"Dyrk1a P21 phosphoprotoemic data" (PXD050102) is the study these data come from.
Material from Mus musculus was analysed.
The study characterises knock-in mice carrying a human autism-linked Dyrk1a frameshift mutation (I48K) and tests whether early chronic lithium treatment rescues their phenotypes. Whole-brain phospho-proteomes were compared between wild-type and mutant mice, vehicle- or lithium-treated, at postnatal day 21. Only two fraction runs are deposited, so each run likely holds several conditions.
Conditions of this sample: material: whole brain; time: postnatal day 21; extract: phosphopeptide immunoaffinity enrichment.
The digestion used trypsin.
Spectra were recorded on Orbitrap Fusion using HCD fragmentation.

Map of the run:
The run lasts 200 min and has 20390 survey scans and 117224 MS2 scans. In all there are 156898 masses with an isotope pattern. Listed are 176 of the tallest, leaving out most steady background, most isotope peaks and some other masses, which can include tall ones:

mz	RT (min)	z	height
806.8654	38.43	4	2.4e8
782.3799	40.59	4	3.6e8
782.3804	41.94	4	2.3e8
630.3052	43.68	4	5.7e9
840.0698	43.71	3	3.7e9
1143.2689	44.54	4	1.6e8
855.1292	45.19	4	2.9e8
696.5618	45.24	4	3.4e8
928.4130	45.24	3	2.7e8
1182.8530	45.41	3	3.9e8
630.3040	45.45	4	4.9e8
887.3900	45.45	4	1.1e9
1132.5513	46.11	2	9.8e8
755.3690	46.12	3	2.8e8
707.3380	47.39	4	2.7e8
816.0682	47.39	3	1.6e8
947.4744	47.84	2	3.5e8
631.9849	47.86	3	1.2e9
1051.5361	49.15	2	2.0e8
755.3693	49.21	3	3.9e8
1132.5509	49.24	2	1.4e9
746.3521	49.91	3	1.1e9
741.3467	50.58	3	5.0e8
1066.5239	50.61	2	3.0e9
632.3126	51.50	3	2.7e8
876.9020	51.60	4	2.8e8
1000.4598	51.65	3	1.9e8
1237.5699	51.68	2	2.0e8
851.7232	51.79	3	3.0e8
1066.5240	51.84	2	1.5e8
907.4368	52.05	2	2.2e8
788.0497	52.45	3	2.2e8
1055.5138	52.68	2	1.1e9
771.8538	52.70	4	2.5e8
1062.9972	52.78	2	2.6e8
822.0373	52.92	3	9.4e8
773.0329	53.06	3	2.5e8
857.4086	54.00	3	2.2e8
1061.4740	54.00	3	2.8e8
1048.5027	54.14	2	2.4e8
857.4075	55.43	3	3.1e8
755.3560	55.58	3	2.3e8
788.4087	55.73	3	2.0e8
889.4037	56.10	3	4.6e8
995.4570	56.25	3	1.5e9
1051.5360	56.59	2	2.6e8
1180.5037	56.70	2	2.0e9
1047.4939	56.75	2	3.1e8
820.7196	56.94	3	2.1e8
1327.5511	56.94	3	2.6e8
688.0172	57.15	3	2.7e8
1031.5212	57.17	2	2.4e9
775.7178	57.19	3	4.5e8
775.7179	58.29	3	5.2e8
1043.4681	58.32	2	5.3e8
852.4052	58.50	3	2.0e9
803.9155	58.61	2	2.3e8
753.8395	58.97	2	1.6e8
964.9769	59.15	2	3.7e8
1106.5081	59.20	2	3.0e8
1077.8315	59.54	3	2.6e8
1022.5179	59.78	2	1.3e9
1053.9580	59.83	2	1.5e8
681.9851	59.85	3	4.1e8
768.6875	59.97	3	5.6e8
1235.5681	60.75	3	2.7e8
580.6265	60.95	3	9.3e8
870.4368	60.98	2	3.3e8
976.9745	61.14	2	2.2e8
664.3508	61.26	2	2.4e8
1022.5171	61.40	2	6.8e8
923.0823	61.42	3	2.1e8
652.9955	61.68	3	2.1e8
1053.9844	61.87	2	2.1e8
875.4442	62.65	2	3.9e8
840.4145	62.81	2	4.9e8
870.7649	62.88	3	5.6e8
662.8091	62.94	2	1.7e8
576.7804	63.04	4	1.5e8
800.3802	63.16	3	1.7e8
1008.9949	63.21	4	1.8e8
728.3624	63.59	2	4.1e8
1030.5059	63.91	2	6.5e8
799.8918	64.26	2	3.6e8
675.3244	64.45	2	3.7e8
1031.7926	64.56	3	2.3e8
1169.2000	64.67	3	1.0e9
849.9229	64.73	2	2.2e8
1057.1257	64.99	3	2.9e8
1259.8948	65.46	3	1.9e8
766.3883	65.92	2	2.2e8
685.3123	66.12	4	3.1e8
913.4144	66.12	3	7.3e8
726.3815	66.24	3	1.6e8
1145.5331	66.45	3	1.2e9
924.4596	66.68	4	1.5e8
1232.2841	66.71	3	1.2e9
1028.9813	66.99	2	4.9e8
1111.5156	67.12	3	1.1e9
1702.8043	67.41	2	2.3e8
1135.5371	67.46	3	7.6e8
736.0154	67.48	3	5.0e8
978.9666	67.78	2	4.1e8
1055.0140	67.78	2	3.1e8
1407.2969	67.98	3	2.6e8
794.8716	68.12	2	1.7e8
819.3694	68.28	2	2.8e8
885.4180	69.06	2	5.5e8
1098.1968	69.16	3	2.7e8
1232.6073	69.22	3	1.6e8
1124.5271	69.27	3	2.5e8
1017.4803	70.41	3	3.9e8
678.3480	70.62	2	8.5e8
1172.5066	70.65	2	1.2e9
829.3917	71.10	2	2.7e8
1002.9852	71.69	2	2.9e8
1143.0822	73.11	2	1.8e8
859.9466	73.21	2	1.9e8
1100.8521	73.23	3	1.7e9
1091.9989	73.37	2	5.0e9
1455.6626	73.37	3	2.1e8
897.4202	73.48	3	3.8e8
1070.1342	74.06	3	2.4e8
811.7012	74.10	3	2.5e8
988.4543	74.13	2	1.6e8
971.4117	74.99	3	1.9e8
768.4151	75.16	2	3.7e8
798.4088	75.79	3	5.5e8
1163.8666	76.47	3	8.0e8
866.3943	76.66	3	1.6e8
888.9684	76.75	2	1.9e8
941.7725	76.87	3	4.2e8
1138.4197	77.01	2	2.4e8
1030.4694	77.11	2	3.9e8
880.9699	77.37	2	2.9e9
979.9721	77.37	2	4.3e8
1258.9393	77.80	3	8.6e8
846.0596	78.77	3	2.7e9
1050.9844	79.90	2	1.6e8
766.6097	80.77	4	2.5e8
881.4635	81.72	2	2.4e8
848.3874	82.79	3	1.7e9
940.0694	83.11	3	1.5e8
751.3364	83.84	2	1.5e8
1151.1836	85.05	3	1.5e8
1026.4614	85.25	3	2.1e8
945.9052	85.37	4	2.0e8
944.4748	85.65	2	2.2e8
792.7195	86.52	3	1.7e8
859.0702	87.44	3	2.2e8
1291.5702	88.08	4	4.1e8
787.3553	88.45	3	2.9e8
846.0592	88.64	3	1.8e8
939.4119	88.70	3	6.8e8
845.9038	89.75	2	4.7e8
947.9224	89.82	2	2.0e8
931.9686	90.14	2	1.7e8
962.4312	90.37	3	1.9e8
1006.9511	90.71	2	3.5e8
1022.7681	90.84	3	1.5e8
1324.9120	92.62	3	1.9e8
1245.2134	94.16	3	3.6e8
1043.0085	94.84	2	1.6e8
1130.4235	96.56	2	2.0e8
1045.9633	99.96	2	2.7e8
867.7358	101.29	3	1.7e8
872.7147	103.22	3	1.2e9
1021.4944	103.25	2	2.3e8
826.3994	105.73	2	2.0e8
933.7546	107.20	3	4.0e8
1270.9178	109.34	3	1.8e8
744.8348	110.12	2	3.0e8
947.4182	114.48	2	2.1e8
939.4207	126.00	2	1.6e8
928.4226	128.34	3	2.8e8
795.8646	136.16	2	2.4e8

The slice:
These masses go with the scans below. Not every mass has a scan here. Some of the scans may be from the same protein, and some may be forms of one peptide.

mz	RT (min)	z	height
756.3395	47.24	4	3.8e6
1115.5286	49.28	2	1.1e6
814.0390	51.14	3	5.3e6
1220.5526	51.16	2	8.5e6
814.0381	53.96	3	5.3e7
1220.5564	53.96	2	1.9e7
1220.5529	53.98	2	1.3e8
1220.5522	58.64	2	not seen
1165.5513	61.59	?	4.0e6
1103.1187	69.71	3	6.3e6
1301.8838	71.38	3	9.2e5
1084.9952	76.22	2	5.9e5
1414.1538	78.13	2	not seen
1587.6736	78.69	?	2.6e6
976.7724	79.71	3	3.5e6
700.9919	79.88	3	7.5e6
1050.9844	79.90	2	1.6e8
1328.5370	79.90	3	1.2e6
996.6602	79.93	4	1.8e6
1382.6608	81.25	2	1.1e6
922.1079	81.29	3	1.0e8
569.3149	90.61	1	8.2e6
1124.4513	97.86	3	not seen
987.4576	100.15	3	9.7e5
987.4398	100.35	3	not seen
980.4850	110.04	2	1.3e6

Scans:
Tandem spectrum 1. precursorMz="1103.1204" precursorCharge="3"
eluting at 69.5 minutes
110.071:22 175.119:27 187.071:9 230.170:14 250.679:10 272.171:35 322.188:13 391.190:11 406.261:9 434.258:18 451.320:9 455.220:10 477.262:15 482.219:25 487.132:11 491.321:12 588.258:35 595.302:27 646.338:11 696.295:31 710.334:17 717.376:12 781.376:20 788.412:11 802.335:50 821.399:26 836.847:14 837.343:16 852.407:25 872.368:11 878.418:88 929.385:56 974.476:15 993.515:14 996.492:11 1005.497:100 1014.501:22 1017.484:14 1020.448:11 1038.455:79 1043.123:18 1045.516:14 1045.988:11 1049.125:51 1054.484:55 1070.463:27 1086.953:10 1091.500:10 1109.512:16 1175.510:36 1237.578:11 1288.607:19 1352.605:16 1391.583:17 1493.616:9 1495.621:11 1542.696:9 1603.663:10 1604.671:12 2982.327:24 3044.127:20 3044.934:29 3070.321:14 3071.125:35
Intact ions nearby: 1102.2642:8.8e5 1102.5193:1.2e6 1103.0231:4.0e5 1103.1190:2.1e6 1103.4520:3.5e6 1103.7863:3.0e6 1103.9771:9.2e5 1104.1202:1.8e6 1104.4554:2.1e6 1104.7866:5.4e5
Assignment: [TMTpro]-EM[Oxidation]EAAGEAGADGGAS[Phospho]PDSEHC[Carbamidomethyl]GPELC[Carbamidomethyl]FR
ID confidence: 99%
Source protein: Testis-specific Y-encoded-like protein 4 (Tspyl4, Q8VD63)
Fragment ions: y7 at 878.418 | y17-H3PO4^2 at 929.385 | y13^2 at 802.335 | y9 at 1175.510 | y9^2 at 588.258 | y11^2 at 696.295 | y1 at 175.119 | p-H3PO4^3 at 1070.463 | y4 at 595.302 | y6 at 821.399 | y3 at 482.219 | b5 at 852.407 | immonium H at 110.071 | b4 at 781.376 | b1 at 434.258 | b3 at 710.334 | y11 at 1391.583 | b11 at 1352.605 | y14-H3PO4^2 13C at 837.343 | b8 at 1109.512 | b7-CH4SO at 974.476 | b8-CH4SO at 1045.516 | y14-H3PO4^2 at 836.847 | y2 at 322.188 | b4-CH4SO at 717.376 | y13 13C at 1604.671 | b5-CH4SO at 788.412 | b10 at 1237.578 | y15-H3PO4^2 at 872.368 | b3-CH4SO at 646.338 | b8-H2O at 1091.500 | y13 at 1603.663 | a1 at 406.261 | internal GE at 187.071

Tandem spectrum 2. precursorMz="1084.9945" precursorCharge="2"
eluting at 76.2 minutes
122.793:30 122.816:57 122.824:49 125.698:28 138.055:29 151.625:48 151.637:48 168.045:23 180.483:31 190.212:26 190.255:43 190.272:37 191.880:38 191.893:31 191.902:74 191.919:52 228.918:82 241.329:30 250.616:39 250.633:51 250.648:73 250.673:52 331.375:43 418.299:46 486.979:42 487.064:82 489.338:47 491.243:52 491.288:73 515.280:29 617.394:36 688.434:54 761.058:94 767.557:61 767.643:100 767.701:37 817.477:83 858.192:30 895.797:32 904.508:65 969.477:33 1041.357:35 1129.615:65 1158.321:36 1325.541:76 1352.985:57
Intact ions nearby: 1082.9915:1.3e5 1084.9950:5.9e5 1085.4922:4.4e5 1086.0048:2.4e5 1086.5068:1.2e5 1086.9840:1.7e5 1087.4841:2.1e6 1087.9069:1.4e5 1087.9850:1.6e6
Assignment: [TMTpro]-LAAGAESPQPASGNS[Phospho]PSED
ID confidence: 65%
Alternatives: [TMTpro]-LAAGAESPQPAS[Phospho]GNSPSED - 5%
The fragments leave the site open.
Source protein: Protein kinase C epsilon type (Prkce, P16054), if the peptide is right
Fragment ions (best match): b6 at 817.477 | b7 at 904.508 | b9 at 1129.615 | b5 at 688.434 | b2 at 489.338 | b1 at 418.299 | b4 at 617.394

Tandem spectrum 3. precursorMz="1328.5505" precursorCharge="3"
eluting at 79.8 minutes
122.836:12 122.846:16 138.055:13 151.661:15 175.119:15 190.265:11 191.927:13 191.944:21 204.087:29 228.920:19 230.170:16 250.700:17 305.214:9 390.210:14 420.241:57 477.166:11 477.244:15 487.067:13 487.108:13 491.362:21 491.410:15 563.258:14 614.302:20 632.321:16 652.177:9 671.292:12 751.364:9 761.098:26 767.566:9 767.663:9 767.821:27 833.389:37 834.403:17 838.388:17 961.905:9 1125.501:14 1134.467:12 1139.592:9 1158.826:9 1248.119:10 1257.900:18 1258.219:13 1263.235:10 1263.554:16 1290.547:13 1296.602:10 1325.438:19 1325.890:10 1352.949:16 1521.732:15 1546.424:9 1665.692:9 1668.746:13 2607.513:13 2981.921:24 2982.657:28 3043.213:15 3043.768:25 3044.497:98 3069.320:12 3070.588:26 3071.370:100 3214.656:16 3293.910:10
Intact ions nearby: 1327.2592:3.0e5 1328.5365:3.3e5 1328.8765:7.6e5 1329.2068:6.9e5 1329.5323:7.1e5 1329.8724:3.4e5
Assignment: [TMTpro]-DPDSNPY[Phospho]S[Phospho]LLDNTESDQTADTDASESHHSTNR
ID confidence: 15%
Alternatives: [TMTpro]-DPDSNPYS[Phospho]LLDNTES[Phospho]DQTADTDASESHHSTNR - 15%; [TMTpro]-DPDSNPY[Phospho]SLLDNTES[Phospho]DQTADTDASESHHSTNR - 10%; [TMTpro]-DPDSNPYSLLDNTES[Phospho]DQT[Phospho]ADTDASESHHSTNR - 10%
The fragments leave the site open.
Source protein: RNA-binding protein FXR1 (Fxr1, Q61584), if the peptide is right
Fragment ions (best match): b1 at 420.241 | b5 at 833.389 | y5 at 614.302 | y7 at 838.388 | b3 at 632.321 | y4 at 477.244 | y1 at 175.119 | y10 at 1125.501 | y3 at 390.210 | y10^2 at 563.258 | y12^2 at 671.292 | y6 at 751.364 | whole tag at 305.214

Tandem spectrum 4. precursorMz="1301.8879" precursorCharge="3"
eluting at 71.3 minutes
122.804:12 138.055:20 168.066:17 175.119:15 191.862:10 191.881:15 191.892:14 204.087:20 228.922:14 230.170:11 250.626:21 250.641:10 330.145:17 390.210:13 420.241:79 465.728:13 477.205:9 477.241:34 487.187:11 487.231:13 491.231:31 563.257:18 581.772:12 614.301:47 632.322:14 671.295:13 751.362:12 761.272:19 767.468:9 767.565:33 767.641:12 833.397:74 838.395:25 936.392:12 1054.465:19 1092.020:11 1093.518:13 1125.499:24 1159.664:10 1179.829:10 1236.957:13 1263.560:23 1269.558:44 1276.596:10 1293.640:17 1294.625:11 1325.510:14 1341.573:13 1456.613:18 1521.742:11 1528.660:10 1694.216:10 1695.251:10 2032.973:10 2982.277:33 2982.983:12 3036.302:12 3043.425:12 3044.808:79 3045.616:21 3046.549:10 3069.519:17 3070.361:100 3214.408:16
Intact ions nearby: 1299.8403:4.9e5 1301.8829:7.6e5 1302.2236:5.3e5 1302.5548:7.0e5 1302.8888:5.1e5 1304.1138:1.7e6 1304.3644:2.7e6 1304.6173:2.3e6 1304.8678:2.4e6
Assignment: [TMTpro]-DPDSNPYSLLDNTES[Phospho]DQTADTDASESHHSTNR
ID confidence: 75%
Alternatives: [TMTpro]-DPDSNPYSLLDNT[Phospho]ESDQTADTDASESHHSTNR - 20%
The fragments leave the site open.
Source protein: RNA-binding protein FXR1 (Fxr1, Q61584)
Fragment ions (best match): b1 at 420.241 | b5 at 833.397 | y5 at 614.301 | y4 at 477.241 | y7 at 838.395 | y10 at 1125.499 | y9 at 1054.465 | y10^2 at 563.257 | y13 at 1456.613 | b9 at 1293.640 | y1 at 175.119 | b3 at 632.322 | b7 at 1093.518 | y12 at 1341.573 | y12^2 at 671.295 | y3 at 390.210 | y6 at 751.362 | y17^2 at 936.392 | b11 at 1521.742 | b9-NH3 at 1276.596

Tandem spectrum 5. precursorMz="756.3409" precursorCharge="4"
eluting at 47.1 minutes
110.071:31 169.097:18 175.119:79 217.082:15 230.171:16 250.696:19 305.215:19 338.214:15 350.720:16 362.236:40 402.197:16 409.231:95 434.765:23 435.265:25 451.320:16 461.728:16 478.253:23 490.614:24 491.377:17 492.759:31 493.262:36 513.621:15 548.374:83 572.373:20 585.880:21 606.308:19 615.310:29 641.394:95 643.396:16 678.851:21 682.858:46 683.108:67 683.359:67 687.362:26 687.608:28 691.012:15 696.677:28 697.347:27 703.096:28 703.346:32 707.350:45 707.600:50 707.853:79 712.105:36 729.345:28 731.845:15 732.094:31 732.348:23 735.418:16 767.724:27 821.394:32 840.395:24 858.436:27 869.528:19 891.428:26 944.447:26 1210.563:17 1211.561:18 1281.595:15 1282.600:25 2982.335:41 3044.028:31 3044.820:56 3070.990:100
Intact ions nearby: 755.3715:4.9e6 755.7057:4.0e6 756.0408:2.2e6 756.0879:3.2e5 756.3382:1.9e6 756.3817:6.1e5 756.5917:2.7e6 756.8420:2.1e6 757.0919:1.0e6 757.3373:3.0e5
Assignment: [TMTpro]-GPLS[Phospho]PK[TMTpro]DSDS[Phospho]EVSQNHS[Phospho]PHR
ID confidence: 50%
Alternatives: [TMTpro]-GPLS[Phospho]PK[TMTpro]DS[Phospho]DSEVSQNHS[Phospho]PHR - 40%
The fragments leave the site open.
Source protein: Tyrosine-protein phosphatase non-receptor type 3 (Ptpn3, A2ALK8)
Fragment ions (best match): y3 at 409.231 | b4-H3PO4 at 641.394 | y1 at 175.119 | b1 at 362.236 | immonium H at 110.071 | p-H3PO4^4 13C at 732.094 | y5-H3PO4 at 615.310 | y6-H3PO4 at 729.345 | y8-H3PO4 at 944.447 | y4-H3PO4 at 478.253 | p-H3PO4^4 13C2 at 732.348 | b6-H3PO4^2 at 585.880 | b3 at 572.373 | whole tag at 305.215 | b7-H3PO4^2 at 643.396 | p-H3PO4^4 at 731.845

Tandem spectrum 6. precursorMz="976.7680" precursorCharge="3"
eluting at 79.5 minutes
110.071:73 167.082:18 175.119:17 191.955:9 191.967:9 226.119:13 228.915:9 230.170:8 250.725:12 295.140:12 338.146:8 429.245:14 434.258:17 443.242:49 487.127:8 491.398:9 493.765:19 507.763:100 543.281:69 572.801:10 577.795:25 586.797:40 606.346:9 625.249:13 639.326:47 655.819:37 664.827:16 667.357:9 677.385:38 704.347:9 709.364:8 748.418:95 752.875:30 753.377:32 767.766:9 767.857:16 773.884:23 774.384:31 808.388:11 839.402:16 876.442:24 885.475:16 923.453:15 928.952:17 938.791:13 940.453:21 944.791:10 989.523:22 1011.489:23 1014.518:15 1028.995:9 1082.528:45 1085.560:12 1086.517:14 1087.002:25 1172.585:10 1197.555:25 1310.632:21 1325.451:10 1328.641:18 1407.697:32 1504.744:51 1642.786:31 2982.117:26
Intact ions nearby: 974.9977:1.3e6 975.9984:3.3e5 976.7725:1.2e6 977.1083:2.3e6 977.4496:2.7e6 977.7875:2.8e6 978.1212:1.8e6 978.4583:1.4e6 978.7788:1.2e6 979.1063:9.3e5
Assignment: [TMTpro]-ENEAQLPHHGEPPDEADLS[Phospho]PQSF
ID confidence: 40%
Source protein: 5'-3' exoribonuclease 1 (Xrn1, P97789), if the peptide is right
Fragment ions: immonium H at 110.071 | b11^2 13C at 774.384 | b5 at 876.442 | b11^2 at 773.884 | b6 at 989.523 | b1 at 434.258 | b10^2 at 709.364

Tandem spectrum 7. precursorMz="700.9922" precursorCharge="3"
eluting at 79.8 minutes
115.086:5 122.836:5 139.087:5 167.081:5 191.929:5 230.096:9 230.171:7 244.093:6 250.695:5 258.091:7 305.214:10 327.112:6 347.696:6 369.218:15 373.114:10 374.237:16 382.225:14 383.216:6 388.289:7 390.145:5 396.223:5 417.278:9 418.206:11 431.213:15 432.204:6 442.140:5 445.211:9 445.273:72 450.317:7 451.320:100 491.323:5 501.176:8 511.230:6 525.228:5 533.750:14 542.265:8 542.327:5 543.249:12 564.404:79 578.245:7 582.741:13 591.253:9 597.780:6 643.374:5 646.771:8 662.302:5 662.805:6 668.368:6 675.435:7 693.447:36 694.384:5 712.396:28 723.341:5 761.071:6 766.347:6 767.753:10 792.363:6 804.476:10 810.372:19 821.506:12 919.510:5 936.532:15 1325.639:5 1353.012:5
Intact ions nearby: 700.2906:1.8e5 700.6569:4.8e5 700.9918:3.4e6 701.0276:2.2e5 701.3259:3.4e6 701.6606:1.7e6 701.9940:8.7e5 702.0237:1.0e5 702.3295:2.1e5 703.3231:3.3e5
Assignment: [TMTpro]-S[Phospho]APTS[Phospho]PC[Carbamidomethyl]DQELK[TMTpro]
ID confidence: 98%
Source protein: Protein kinase C epsilon type (Prkce, P16054)
Fragment ions: y1 at 451.320 | y2 at 564.404 | b2-H3PO4 at 445.273 | y3 at 693.447 | b5-H3PO4 at 810.372 | y5 at 936.532 | y4 at 821.506 | b2 at 543.249 | whole tag at 305.214 | y4-NH3 at 804.476 | internal PC[Carbamidomethyl]-CO at 230.096 | internal PC[Carbamidomethyl]DQ at 501.176 | internal PC[Carbamidomethyl] at 258.091 | y3-H2O at 675.435 | internal DQ at 244.093 | b4-H2O at 723.341 | y5-NH3 at 919.510 | b4-H3PO4 at 643.374 | b3-H3PO4 at 542.327

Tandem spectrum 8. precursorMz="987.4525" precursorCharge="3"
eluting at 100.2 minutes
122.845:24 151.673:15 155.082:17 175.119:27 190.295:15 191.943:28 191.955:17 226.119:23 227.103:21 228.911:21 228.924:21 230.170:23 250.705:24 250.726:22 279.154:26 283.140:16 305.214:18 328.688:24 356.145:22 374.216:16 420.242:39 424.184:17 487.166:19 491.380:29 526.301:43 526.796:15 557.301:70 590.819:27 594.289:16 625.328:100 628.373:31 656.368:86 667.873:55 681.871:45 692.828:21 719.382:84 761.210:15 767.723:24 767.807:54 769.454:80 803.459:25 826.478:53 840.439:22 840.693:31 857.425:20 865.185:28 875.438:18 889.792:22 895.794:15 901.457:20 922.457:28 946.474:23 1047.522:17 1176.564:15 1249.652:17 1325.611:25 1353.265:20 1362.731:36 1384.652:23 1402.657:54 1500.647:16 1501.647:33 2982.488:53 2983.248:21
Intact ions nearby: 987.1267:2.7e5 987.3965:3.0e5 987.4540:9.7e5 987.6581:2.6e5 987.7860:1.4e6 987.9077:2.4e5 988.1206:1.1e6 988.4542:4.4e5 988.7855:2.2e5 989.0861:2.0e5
Assignment: [TMTpro]-DHVLGPQES[Phospho]LPEETASS[Phospho]PFTQAR
ID confidence: 85%
Alternatives: [TMTpro]-DHVLGPQES[Phospho]LPEETAS[Phospho]SPFTQAR - 15%
The fragments leave the site open.
Source protein: Protein unc-13 homolog B (Unc13b, Q9Z1N9)
Fragment ions (best match): b9-H3PO4^2 at 625.328 | b3 at 656.368 | y6 at 719.382 | b4 at 769.454 | b2 at 557.301 | y13-H3PO4 at 1402.657 | b5 at 826.478 | b10-H3PO4^2 at 681.871 | b7^2 at 526.301 | b1 at 420.242 | b10-H3PO4 at 1362.731 | a3 at 628.373 | y1 at 175.119 | b8^2 at 590.819 | b2^2 at 279.154 | b3^2 at 328.688 | internal PQ at 226.119 | y9-H3PO4 at 946.474 | internal PEE at 356.145 | internal PE at 227.103 | y8-H3PO4 at 875.438 | whole tag at 305.214 | y10-H3PO4 at 1047.522 | b9-H3PO4 at 1249.652 | internal GP at 155.082 | y13 at 1500.647 | internal GPQ at 283.140 | y3 at 374.216 | y11-H3PO4 at 1176.564

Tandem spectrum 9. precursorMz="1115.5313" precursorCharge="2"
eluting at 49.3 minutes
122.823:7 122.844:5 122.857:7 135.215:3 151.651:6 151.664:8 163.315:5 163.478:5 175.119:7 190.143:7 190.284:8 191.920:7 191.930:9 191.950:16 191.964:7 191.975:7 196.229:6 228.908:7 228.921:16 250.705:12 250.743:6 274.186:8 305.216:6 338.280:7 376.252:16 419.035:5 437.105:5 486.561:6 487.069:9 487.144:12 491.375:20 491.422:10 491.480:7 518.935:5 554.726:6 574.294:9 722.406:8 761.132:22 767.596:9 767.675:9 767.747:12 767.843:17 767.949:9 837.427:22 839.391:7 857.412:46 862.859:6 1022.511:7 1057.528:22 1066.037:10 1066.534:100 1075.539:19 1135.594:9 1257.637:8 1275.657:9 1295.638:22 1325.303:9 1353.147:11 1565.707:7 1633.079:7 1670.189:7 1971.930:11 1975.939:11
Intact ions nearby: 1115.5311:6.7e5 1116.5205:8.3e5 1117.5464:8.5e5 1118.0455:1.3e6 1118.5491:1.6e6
Assignment: [TMTpro]-ASSATDGQLAS[Phospho]PGENGEVR
ID confidence: 99%
Source protein: Protein kinase C epsilon type (Prkce, P16054)
Fragment ions: p-H3PO4^2 at 1066.534 | y8 at 857.412 | y13-H3PO4 at 1295.638 | b6 at 837.427 | b1 at 376.252 | b9 at 1135.594 | b11-H3PO4 at 1275.657 | y5 at 574.294 | y2 at 274.186 | b5 at 722.406 | b8 at 1022.511 | y1 at 175.119 | y8-H2O at 839.391 | whole tag at 305.216

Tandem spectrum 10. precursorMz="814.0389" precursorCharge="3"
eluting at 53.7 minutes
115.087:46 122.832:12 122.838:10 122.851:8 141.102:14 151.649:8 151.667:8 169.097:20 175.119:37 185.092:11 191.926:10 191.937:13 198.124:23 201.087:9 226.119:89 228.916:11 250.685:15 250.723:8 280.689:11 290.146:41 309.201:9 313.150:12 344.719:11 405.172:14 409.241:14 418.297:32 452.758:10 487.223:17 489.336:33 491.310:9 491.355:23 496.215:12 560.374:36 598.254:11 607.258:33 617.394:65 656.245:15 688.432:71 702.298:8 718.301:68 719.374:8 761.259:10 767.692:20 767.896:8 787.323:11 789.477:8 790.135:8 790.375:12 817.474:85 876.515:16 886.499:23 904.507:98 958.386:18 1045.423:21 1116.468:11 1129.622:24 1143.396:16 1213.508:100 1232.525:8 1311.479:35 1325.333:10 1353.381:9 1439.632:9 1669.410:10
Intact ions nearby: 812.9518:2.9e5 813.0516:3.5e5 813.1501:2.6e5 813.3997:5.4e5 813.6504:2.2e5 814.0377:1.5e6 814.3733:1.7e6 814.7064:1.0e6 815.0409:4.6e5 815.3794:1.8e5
Assignment: [TMTpro]-LAAGAESPQPASGNS[Phospho]PSEDDR
ID confidence: 99%
Source protein: Protein kinase C epsilon type (Prkce, P16054)
Fragment ions: y12-H3PO4 at 1213.508 | b7 at 904.507 | internal PQ at 226.119 | b6 at 817.474 | b5 at 688.432 | y6 at 718.301 | b4 at 617.394 | y2 at 290.146 | y1 at 175.119 | b3 at 560.374 | y12 at 1311.479 | y12-H3PO4^2 at 607.258 | b2 at 489.336 | b1 at 418.297 | b9 at 1129.622 | b7-H2O at 886.499 | internal PQ-CO at 198.124 | y10-H3PO4 at 1045.423 | internal PA at 169.097 | y9-H3PO4 at 958.386 | a7 at 876.515 | y10 at 1143.396 | y12^2 at 656.245 | y3 at 405.172 | internal PA-CO at 141.102 | internal SPQ at 313.150 | internal SP at 185.092 | y7-H3PO4 at 787.323 | internal AE at 201.087 | a6 at 789.477

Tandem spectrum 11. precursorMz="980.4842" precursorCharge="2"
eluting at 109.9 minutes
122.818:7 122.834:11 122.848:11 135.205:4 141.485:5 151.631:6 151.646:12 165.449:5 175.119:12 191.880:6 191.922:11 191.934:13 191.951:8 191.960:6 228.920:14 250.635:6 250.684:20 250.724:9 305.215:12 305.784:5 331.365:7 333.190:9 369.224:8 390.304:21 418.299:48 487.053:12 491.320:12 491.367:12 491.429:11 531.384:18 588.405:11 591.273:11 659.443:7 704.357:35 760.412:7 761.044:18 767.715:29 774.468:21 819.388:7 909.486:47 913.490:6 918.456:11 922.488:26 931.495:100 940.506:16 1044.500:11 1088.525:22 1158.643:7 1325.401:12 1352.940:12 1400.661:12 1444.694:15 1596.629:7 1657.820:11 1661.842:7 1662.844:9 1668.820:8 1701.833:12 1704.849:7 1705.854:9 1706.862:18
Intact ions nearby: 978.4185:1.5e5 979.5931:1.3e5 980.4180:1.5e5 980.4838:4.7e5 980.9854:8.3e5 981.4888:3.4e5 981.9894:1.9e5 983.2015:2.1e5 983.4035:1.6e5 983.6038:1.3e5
Assignment: [TMTpro]-ILGADTS[Phospho]VDLEETGR
ID confidence: 55%
Alternatives: [TMTpro]-ILGADT[Phospho]SVDLEETGR - 45%
The fragments leave the site open.
Source protein: ATP synthase F(1) complex subunit alpha, mitochondrial (Atp5f1a, Q03265)
Fragment ions (best match): p-H3PO4^2 at 931.495 | b1 at 418.299 | y6 at 704.357 | y10-H3PO4 at 1088.525 | a1 at 390.304 | b5 at 774.468 | b2 at 531.384 | y14-H3PO4 at 1444.694 | y1 at 175.119 | whole tag at 305.215 | y8 at 918.456 | b3 at 588.405 | y5 at 591.273 | y3 at 333.190 | b9-H3PO4 at 1158.643 | b4 at 659.443 | y7 at 819.388

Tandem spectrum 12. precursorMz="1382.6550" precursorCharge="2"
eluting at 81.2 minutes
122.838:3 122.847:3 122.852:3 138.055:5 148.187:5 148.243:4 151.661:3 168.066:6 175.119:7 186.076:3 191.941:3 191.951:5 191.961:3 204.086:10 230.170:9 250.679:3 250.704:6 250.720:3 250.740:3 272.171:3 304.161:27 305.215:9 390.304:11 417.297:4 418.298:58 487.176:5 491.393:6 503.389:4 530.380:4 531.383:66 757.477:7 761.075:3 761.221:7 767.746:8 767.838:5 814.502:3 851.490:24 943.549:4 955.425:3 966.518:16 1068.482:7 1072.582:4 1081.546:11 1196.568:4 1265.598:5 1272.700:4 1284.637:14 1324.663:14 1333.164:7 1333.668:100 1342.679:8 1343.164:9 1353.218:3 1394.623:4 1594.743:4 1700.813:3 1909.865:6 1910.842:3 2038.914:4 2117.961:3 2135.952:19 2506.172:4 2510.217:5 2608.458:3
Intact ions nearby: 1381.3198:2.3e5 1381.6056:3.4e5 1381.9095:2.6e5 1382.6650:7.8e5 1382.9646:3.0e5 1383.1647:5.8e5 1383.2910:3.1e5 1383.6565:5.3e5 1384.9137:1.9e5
Assignment: [TMTpro]-LLPEGEETVES[Phospho]DDDK[TMTpro]DER
ID confidence: 99%
Source protein: UPF0690 protein C1orf52 homolog (Q9CWU4)
Fragment ions: p-H3PO4^2 at 1333.668 | b2 at 531.383 | b1 at 418.298 | y2 at 304.161 | y4 at 851.490 | y16-H3PO4 at 2135.952 | y5 at 966.518 | y6 at 1081.546 | a1 at 390.304 | whole tag at 305.215 | b4 at 757.477 | y16-H3PO4^2 at 1068.482 | y1 at 175.119 | y14-H3PO4 at 1909.865 | y8-H3PO4 at 1265.598 | b6 at 943.549 | y11-H3PO4 at 1594.743 | a2 at 503.389 | b9 at 1272.700 | y7 at 1196.568 | y9-H3PO4 at 1394.623 | y15-H3PO4 at 2038.914 | b7 at 1072.582 | y14-H3PO4^2 at 955.425 | b5 at 814.502 | b13-H3PO4 at 1700.813

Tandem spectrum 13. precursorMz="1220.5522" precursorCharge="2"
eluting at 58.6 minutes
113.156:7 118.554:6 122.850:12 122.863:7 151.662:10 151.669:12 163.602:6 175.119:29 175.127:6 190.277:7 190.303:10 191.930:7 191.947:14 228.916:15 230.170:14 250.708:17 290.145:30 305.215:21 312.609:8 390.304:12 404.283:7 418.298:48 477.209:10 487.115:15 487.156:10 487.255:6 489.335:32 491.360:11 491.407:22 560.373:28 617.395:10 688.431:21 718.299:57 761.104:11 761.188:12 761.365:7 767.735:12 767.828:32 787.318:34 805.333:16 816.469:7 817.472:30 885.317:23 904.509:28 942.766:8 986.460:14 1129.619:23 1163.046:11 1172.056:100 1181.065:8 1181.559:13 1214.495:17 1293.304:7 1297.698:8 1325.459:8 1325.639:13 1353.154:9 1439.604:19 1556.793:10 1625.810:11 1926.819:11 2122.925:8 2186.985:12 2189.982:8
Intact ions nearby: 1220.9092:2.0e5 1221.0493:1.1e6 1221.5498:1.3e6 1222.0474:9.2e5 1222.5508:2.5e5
The same neutral mass as scan 10, at another charge, but 5 min later. Shared peaks include that scan's b4, b5, b6, b7, b9, y1, y2 and y6.
Assignment: [TMTpro]-LAAGAESPQPASGNS[Phospho]PSEDDR
ID confidence: 70%
Alternatives: [TMTpro]-LAAGAESPQPAS[Phospho]GNSPSEDDR - 25%
The fragments leave the site open.
Source protein: Protein kinase C epsilon type (Prkce, P16054)
Fragment ions (best match): y6 at 718.299 | b1 at 418.298 | y7-H3PO4 at 787.318 | b2 at 489.335 | y2 at 290.145 | b6 at 817.472 | y1 at 175.119 | b7 at 904.509 | b3 at 560.373 | b9 at 1129.619 | whole tag at 305.215 | b5 at 688.431 | a1 at 390.304 | b4 at 617.395 | b11 at 1297.698

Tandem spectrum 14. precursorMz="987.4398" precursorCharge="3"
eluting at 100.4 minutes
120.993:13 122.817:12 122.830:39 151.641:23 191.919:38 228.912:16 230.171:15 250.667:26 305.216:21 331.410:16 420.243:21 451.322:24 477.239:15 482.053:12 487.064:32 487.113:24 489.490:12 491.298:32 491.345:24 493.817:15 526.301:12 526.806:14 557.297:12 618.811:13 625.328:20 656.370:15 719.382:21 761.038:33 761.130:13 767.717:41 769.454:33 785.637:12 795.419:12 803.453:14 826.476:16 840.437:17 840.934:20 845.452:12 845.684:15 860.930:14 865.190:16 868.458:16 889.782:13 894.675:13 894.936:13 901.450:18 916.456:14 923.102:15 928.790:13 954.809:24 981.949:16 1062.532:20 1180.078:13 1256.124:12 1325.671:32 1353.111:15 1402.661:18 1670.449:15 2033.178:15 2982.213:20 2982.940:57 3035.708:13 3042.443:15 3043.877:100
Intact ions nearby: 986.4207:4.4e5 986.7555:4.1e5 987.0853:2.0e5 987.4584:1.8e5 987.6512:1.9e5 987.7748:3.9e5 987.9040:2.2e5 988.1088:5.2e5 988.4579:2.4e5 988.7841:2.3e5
Same precursor as scan 8 and at about the same time. Shared peaks include scan 8's b1, b2, b3, b4, b5, b7^2 and y6.
Assignment: [TMTpro]-DHVLGPQES[Phospho]LPEETASS[Phospho]PFTQAR
ID confidence: 60%
Alternatives: [TMTpro]-DHVLGPQES[Phospho]LPEET[Phospho]ASSPFTQAR - 15%; [TMTpro]-DHVLGPQES[Phospho]LPEETAS[Phospho]SPFTQAR - 15%
The fragments leave the site open.
Source protein: Protein unc-13 homolog B (Unc13b, Q9Z1N9)
Fragment ions (best match): b4 at 769.454 | whole tag at 305.216 | b1 at 420.243 | y6 at 719.382 | b9-H3PO4^2 at 625.328 | y13-H3PO4 at 1402.661 | b5 at 826.476 | b3 at 656.370 | b7^2 13C at 526.806 | b2 at 557.297 | b7^2 at 526.301

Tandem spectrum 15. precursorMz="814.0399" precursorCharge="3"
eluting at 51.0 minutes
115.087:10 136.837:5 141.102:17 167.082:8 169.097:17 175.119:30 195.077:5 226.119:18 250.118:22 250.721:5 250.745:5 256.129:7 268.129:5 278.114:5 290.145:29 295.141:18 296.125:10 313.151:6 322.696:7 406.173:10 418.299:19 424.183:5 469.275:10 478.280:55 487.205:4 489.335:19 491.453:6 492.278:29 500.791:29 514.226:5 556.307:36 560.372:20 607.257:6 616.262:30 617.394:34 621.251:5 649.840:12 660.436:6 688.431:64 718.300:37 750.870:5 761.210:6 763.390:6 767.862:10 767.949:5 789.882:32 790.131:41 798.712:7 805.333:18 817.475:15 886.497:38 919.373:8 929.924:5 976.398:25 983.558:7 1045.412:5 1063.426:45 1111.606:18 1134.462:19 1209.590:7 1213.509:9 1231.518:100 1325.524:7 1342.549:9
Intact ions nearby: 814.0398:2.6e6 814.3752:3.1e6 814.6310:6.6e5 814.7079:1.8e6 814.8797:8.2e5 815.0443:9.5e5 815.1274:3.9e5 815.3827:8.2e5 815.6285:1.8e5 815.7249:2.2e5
Same precursor as scan 10, but 3 min earlier. A modification may sit on another residue here, which would move the fragments between the two sites. Shared peaks include that scan's b2, b3, b4, b5, b6, y1, y2 and y6.
Assignment: [TMTpro]-LAAGAES[Phospho]PQPASGNSPSEDDR
ID confidence: 99%
Source protein: Protein kinase C epsilon type (Prkce, P16054)
Fragment ions: y12 at 1231.518 | b5 at 688.431 | y10 at 1063.426 | b7-H3PO4 at 886.497 | y6 at 718.300 | b4 at 617.394 | y1 at 175.119 | y12^2 at 616.262 | y2 at 290.145 | y9 at 976.398 | b3 at 560.372 | b1 at 418.299 | y11 at 1134.462 | b2 at 489.335 | b9-H3PO4 at 1111.606 | internal PQ at 226.119 | y7 at 805.333 | internal PA at 169.097 | internal PA-CO at 141.102 | b6 at 817.475 | y13-NH3 at 1342.549 | y12-H2O at 1213.509 | y8 at 919.373 | internal PAS at 256.129 | b9 at 1209.590 | y12-H2O^2 at 607.257 | a5 at 660.436 | internal PASG at 313.151 | internal PASGNS at 514.226 | y5 at 621.251 | y10-H2O at 1045.412

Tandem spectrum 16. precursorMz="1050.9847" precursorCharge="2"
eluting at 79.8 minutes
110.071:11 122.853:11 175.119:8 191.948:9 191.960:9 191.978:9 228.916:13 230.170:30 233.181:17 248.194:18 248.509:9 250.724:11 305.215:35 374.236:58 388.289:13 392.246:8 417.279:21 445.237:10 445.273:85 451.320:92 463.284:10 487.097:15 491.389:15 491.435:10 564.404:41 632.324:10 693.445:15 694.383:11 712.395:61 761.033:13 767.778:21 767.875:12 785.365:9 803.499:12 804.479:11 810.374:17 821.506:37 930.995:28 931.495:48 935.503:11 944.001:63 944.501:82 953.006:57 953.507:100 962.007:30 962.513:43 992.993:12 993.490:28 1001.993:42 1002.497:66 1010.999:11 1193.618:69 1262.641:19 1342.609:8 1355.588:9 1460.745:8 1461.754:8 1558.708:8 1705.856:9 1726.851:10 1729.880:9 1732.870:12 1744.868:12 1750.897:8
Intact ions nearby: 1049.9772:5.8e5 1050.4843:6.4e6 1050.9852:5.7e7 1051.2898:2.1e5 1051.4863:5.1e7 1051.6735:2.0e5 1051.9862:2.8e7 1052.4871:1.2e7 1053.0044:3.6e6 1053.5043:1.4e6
Same neutral mass as scan 7, in a different charge state and at about the same time. Recurring here: scan 7's y1, y2, y3 and y4.
Assignment: [TMTpro]-S[Phospho]APTS[Phospho]PC[Carbamidomethyl]DQELK[TMTpro]
ID confidence: 70%
Alternatives: [TMTpro]-SAPT[Phospho]S[Phospho]PC[Carbamidomethyl]DQELK[TMTpro] - 25%
The fragments leave the site open.
Source protein: Protein kinase C epsilon type (Prkce, P16054)
Fragment ions (best match): y1 at 451.320 | b2-H3PO4 at 445.273 | y7 at 1193.618 | p-H3PO4^2 13C at 1002.497 | p-H3PO4^2 at 1001.993 | y2 at 564.404 | y4 at 821.506 | whole tag at 305.215 | y8-H3PO4 at 1262.641 | b5-H3PO4 at 810.374 | y3 at 693.445 | y4-H2O at 803.499 | y4-NH3 at 804.479 | y10-H3PO4 13C at 1461.754 | y8-H2O at 1342.609 | y10 at 1558.708 | y10-H3PO4 at 1460.745

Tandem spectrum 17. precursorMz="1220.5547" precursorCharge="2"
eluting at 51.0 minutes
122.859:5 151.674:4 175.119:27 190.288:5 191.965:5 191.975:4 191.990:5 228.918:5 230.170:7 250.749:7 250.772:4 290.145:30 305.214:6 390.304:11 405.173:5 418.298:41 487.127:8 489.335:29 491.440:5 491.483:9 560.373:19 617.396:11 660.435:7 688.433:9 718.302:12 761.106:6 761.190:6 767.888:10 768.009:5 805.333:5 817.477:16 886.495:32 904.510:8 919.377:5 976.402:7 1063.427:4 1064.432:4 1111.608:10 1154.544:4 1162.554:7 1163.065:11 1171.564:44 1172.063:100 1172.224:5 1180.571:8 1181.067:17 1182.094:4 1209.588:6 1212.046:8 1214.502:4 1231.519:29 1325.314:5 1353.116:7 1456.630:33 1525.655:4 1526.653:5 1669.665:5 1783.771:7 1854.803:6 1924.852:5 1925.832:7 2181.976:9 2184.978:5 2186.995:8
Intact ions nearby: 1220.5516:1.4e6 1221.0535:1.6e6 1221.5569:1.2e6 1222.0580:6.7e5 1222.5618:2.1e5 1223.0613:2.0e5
The same neutral mass as scan 10, at another charge, but 3 min earlier. A modification may sit on another residue here, which would move the fragments between the two sites. Recurring here: that scan's b3, b4, b5, b6, y1, y2, y3 and y6.
Assignment: [TMTpro]-LAAGAES[Phospho]PQPASGNSPSEDDR
ID confidence: 99%
Source protein: Protein kinase C epsilon type (Prkce, P16054)
Fragment ions: p-H3PO4^2 13C at 1172.063 | p-H3PO4^2 at 1171.564 | b1 at 418.298 | y14 at 1456.630 | b7-H3PO4 at 886.495 | y2 at 290.145 | b2 at 489.335 | y12 at 1231.519 | y1 at 175.119 | b3 at 560.373 | b6 at 817.477 | y6 at 718.302 | b4 at 617.396 | a1 at 390.304 | b9-H3PO4 at 1111.608 | b5 at 688.433 | p-NH3^2 at 1212.046 | y9 at 976.402 | a5 at 660.435 | whole tag at 305.214 | b9 at 1209.588 | y15-H3PO4 13C at 1526.653 | y3 at 405.173 | y7 at 805.333 | y8 at 919.377 | y15-H3PO4 at 1525.655 | y12-NH3 at 1214.502 | y10 13C at 1064.432 | y10 at 1063.427

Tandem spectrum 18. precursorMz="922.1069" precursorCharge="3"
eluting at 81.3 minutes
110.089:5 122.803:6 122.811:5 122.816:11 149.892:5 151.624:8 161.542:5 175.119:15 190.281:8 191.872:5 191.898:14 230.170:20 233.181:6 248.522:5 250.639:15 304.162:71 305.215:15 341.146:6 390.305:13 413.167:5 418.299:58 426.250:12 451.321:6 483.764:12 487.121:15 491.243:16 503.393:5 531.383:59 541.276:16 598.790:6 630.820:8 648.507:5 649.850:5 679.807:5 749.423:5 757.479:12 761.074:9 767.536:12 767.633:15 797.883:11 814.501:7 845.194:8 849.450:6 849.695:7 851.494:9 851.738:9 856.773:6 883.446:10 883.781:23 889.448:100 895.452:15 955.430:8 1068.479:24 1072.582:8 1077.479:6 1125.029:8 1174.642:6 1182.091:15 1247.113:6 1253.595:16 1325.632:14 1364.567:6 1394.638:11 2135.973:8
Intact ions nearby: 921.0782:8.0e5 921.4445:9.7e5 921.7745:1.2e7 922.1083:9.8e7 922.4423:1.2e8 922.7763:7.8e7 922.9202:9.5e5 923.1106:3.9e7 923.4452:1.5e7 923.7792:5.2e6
The same neutral mass as scan 12, in a different charge state and at about the same time. The peaks in common include that scan's b1, b2, b4, b5, b7, y1, y2 and y4.
Assignment: [TMTpro]-LLPEGEETVES[Phospho]DDDK[TMTpro]DER
ID confidence: 55%
Alternatives: [TMTpro]-LLPEGEET[Phospho]VESDDDK[TMTpro]DER - 45%
The fragments leave the site open.
Source protein: UPF0690 protein C1orf52 homolog (Q9CWU4)
Fragment ions (best match): p-H3PO4^3 at 889.448 | y2 at 304.162 | b2 at 531.383 | b1 at 418.299 | y16-H3PO4^2 at 1068.479 | y6^2 at 541.276 | b16-H3PO4^2 at 1182.091 | y1 at 175.119 | whole tag at 305.215 | a1 at 390.305 | y4^2 at 426.250 | y5^2 at 483.764 | b4 at 757.479 | y9-H3PO4 at 1394.638 | y11-H3PO4^2 at 797.883 | y4 at 851.494 | y14-H3PO4^2 at 955.430 | y16-H3PO4 at 2135.973 | b7 at 1072.582 | y17-H3PO4^2 at 1125.029 | b5 at 814.501 | y7^2 at 598.790 | internal PEGE at 413.167 | a2 at 503.393

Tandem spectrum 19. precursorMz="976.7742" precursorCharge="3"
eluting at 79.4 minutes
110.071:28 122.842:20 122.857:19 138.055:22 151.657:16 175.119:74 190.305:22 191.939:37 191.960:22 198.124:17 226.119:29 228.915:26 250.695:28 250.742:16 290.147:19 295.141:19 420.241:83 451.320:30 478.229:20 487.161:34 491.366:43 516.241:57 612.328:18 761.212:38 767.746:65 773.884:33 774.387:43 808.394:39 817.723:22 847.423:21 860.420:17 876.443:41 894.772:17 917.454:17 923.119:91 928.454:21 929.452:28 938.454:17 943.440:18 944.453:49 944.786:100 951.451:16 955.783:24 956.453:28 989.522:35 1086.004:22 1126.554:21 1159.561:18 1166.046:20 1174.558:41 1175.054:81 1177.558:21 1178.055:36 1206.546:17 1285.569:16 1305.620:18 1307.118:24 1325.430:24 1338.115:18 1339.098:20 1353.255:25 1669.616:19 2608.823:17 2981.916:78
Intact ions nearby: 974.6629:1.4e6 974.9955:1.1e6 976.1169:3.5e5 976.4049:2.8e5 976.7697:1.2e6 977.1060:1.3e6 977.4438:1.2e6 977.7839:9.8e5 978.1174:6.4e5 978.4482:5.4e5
Assignment: [TMTpro]-ENEAQLPHHGEPPDEADLS[Phospho]PQSF
ID confidence: 75%
Source protein: 5'-3' exoribonuclease 1 (Xrn1, P97789), if the peptide is right
Fragment ions: b11^2 13C at 774.387 | b5 at 876.443 | b6 at 989.522 | b11^2 at 773.884 | immonium H at 110.071 | b17^2 at 1086.004 | b14^2 at 928.454 | y4 at 478.229 | b8^2 at 612.328

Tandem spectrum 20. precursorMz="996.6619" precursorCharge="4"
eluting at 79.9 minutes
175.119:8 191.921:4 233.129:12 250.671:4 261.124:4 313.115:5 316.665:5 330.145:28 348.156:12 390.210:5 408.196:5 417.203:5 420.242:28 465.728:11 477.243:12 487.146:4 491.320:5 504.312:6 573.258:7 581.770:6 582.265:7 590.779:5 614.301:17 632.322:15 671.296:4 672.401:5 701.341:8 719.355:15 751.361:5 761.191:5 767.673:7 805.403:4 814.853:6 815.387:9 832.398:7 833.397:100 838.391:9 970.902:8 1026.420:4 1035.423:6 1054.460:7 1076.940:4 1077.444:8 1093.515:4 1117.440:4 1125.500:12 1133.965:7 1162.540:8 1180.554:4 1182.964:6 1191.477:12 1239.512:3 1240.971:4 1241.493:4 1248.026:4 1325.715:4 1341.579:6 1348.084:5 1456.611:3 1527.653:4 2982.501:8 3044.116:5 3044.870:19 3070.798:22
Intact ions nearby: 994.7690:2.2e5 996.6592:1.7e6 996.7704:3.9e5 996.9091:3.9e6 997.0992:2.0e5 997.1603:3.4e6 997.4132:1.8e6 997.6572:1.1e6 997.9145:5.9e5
Assignment: [TMTpro]-DPDSNPYSLLDNT[Phospho]ES[Phospho]DQTADTDASESHHSTNR
ID confidence: 90%
Source protein: RNA-binding protein FXR1 (Fxr1, Q61584)
Fragment ions: b5 at 833.397 | internal PYS-H2O at 330.145 | b1 at 420.242 | y5 at 614.301 | b4 at 719.355 | b3 at 632.322 | y4 at 477.243 | internal PY-CO at 233.129 | internal PYS at 348.156 | y10 at 1125.500 | y7 at 838.391 | b5-H2O at 815.387 | b8-H2O at 1162.540 | y1 at 175.119 | y18-H3PO4^2 at 970.902 | b4-H2O at 701.341 | y9 at 1054.460 | y21-H3PO4^2 at 1182.964 | y19-H3PO4^2 at 1035.423 | y12 at 1341.579 | y15^2 at 814.853 | y3 at 390.210 | y6 at 751.361 | internal PY at 261.124 | a5 at 805.403 | y12^2 at 671.296 | b7 at 1093.515 | b8 at 1180.554 | y14 at 1527.653 | y13 at 1456.611

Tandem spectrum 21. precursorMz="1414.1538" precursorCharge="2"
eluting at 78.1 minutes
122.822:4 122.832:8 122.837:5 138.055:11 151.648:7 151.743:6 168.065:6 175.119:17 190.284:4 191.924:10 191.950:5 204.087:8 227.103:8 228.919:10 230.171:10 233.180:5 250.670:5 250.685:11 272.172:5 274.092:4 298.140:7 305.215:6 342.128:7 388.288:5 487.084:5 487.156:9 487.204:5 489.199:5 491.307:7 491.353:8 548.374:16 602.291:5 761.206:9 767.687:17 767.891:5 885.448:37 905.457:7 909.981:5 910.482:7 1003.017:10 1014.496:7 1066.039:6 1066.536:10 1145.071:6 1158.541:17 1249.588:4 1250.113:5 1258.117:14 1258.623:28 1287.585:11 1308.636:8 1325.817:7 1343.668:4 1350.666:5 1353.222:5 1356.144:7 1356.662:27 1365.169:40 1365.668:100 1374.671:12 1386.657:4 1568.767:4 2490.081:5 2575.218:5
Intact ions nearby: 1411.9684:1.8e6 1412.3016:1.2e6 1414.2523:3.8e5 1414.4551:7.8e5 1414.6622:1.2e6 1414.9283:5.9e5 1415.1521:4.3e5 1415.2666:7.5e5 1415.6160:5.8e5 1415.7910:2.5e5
Assignment: [Acetyl]-ATPEASGS[Phospho]GEK[TMTpro]VEGSEPSVTYYR
ID confidence: 85%
Alternatives: [Acetyl]-ATPEAS[Phospho]GSGEK[TMTpro]VEGSEPSVTYYR - 10%
The fragments leave the site open.
Source protein: Cytochrome b5 type B (Cyb5b, Q9CQX2)
Fragment ions (best match): p-H3PO4^2 13C at 1365.668 | p-H3PO4^2 at 1365.169 | y7 at 885.448 | y21-H3PO4^2 13C at 1258.623 | y10 at 1158.541 | y1 at 175.119 | y21-H3PO4^2 at 1258.117 | y11 at 1287.585 | y15^2 at 1003.017 | y17-H3PO4^2 13C at 1066.536 | y22-H3PO4^2 at 1308.636 | y8 at 1014.496 | internal PEA at 298.140 | y13^2 13C at 910.482 | y19-H3PO4^2 at 1145.071 | whole tag at 305.215 | y17-H3PO4^2 at 1066.039 | y4 at 602.291 | y13^2 at 909.981 | y12 at 1386.657 | b11-H3PO4 at 1343.668 | y20-H2O^2 at 1249.588

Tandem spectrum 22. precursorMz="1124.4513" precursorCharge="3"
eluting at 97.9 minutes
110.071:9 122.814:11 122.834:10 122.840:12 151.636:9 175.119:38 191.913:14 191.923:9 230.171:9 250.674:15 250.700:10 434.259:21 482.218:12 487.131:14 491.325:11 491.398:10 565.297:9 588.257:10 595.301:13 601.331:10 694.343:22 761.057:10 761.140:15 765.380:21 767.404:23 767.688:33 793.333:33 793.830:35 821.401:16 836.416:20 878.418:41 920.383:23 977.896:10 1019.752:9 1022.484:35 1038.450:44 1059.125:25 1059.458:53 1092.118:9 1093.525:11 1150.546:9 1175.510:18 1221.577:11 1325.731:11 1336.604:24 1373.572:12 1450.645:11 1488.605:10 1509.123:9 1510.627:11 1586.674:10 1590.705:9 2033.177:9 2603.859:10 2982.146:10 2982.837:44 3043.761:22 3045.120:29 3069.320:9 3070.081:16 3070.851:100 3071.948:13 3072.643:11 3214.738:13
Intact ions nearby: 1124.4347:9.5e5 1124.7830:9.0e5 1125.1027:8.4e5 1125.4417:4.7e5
Relative to scan 1, the neutral mass is about 63.99 Da heavier. Recurring here: that scan's b1, y1, y3, y4, y6, y7, y9 and y9^2.
Assignment: [TMTpro]-EMEAAGEAGADGGAS[Phospho]PDS[Phospho]EHC[Carbamidomethyl]GPELC[Carbamidomethyl]FR
ID confidence: 90%
Source protein: Testis-specific Y-encoded-like protein 4 (Tspyl4, Q8VD63)
Fragment ions: y8 at 1038.450 | y7 at 878.418 | y1 at 175.119 | b7 at 1022.484 | y13-H3PO4^2 13C at 793.830 | y13-H3PO4^2 at 793.333 | b11 at 1336.604 | b3 at 694.343 | b4 at 765.380 | b1 at 434.259 | b5 at 836.416 | y9 at 1175.510 | y6 at 821.401 | y4 at 595.301 | y11-H3PO4 at 1373.572 | y3 at 482.218 | b10 at 1221.577 | b13 at 1450.645 | b8 at 1093.525 | y12-H3PO4 at 1488.605 | y9^2 at 588.257 | immonium H at 110.071 | b9 at 1150.546 | b2 at 565.297 | b15-H3PO4 at 1590.705

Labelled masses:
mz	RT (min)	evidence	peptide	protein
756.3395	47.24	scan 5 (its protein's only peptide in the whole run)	[TMTpro]-GPLS[Phospho]PK[TMTpro]DSDS[Phospho]EVSQNHS[Phospho]PHR (site uncertain)	Ptpn3 (rests on one peptide)
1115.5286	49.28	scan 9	[TMTpro]-ASSATDGQLAS[Phospho]PGENGEVR	Prkce
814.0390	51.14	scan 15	[TMTpro]-LAAGAES[Phospho]PQPASGNSPSEDDR	Prkce
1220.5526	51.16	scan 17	[TMTpro]-LAAGAES[Phospho]PQPASGNSPSEDDR	Prkce
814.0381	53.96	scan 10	[TMTpro]-LAAGAESPQPASGNS[Phospho]PSEDDR	Prkce
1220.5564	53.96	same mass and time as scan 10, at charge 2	[TMTpro]-LAAGAESPQPASGNS[Phospho]PSEDDR	Prkce
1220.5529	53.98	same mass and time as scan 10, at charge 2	[TMTpro]-LAAGAESPQPASGNS[Phospho]PSEDDR	Prkce
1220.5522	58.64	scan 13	[TMTpro]-LAAGAESPQPASGNS[Phospho]PSEDDR (site uncertain)	Prkce
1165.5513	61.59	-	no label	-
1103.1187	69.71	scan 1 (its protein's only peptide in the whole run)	[TMTpro]-EM[Oxidation]EAAGEAGADGGAS[Phospho]PDSEHC[Carbamidomethyl]GPELC[Carbamidomethyl]FR	Tspyl4 (rests on one peptide)
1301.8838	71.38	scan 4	[TMTpro]-DPDSNPYSLLDNTES[Phospho]DQTADTDASESHHSTNR (site uncertain)	Fxr1
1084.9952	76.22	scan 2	[TMTpro]-LAAGAESPQPASGNS[Phospho]PSED (uncertain)	Prkce, if the peptide is right
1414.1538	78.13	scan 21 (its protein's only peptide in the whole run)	[Acetyl]-ATPEASGS[Phospho]GEK[TMTpro]VEGSEPSVTYYR (site uncertain)	Cyb5b (rests on one peptide)
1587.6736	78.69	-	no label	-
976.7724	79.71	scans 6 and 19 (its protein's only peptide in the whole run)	[TMTpro]-ENEAQLPHHGEPPDEADLS[Phospho]PQSF (uncertain)	Xrn1, if the peptide is right (rests on one peptide)
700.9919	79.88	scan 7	[TMTpro]-S[Phospho]APTS[Phospho]PC[Carbamidomethyl]DQELK[TMTpro]	Prkce
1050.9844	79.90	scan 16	[TMTpro]-S[Phospho]APTS[Phospho]PC[Carbamidomethyl]DQELK[TMTpro] (site uncertain)	Prkce
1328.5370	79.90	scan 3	[TMTpro]-DPDSNPY[Phospho]S[Phospho]LLDNTESDQTADTDASESHHSTNR (only a guess)	Fxr1, if the peptide is right
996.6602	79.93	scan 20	[TMTpro]-DPDSNPYSLLDNT[Phospho]ES[Phospho]DQTADTDASESHHSTNR	Fxr1
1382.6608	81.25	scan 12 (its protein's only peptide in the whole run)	[TMTpro]-LLPEGEETVES[Phospho]DDDK[TMTpro]DER	UPF0690 protein C1orf52 homolog (Q9CWU4) (rests on one peptide)
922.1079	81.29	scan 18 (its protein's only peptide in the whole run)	[TMTpro]-LLPEGEETVES[Phospho]DDDK[TMTpro]DER (site uncertain)	UPF0690 protein C1orf52 homolog (Q9CWU4) (rests on one peptide)
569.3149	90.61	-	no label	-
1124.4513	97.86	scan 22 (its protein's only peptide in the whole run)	[TMTpro]-EMEAAGEAGADGGAS[Phospho]PDS[Phospho]EHC[Carbamidomethyl]GPELC[Carbamidomethyl]FR	Tspyl4 (rests on one peptide)
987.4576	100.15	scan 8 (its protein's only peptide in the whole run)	[TMTpro]-DHVLGPQES[Phospho]LPEETASS[Phospho]PFTQAR (site uncertain)	Unc13b (rests on one peptide)
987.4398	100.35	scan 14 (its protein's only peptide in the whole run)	[TMTpro]-DHVLGPQES[Phospho]LPEETASS[Phospho]PFTQAR (site uncertain)	Unc13b (rests on one peptide)
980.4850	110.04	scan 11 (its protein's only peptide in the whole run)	[TMTpro]-ILGADTS[Phospho]VDLEETGR (site uncertain)	Atp5f1a (rests on one peptide)

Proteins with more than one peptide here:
- Scans 7, 9, 10, 13, 15, 16 and 17: 3 peptides of Protein kinase C epsilon type (Prkce, P16054). These scans cover residues 323-343, 346-357 and 378-396 of its 737 residues. Scan 2 may belong here too.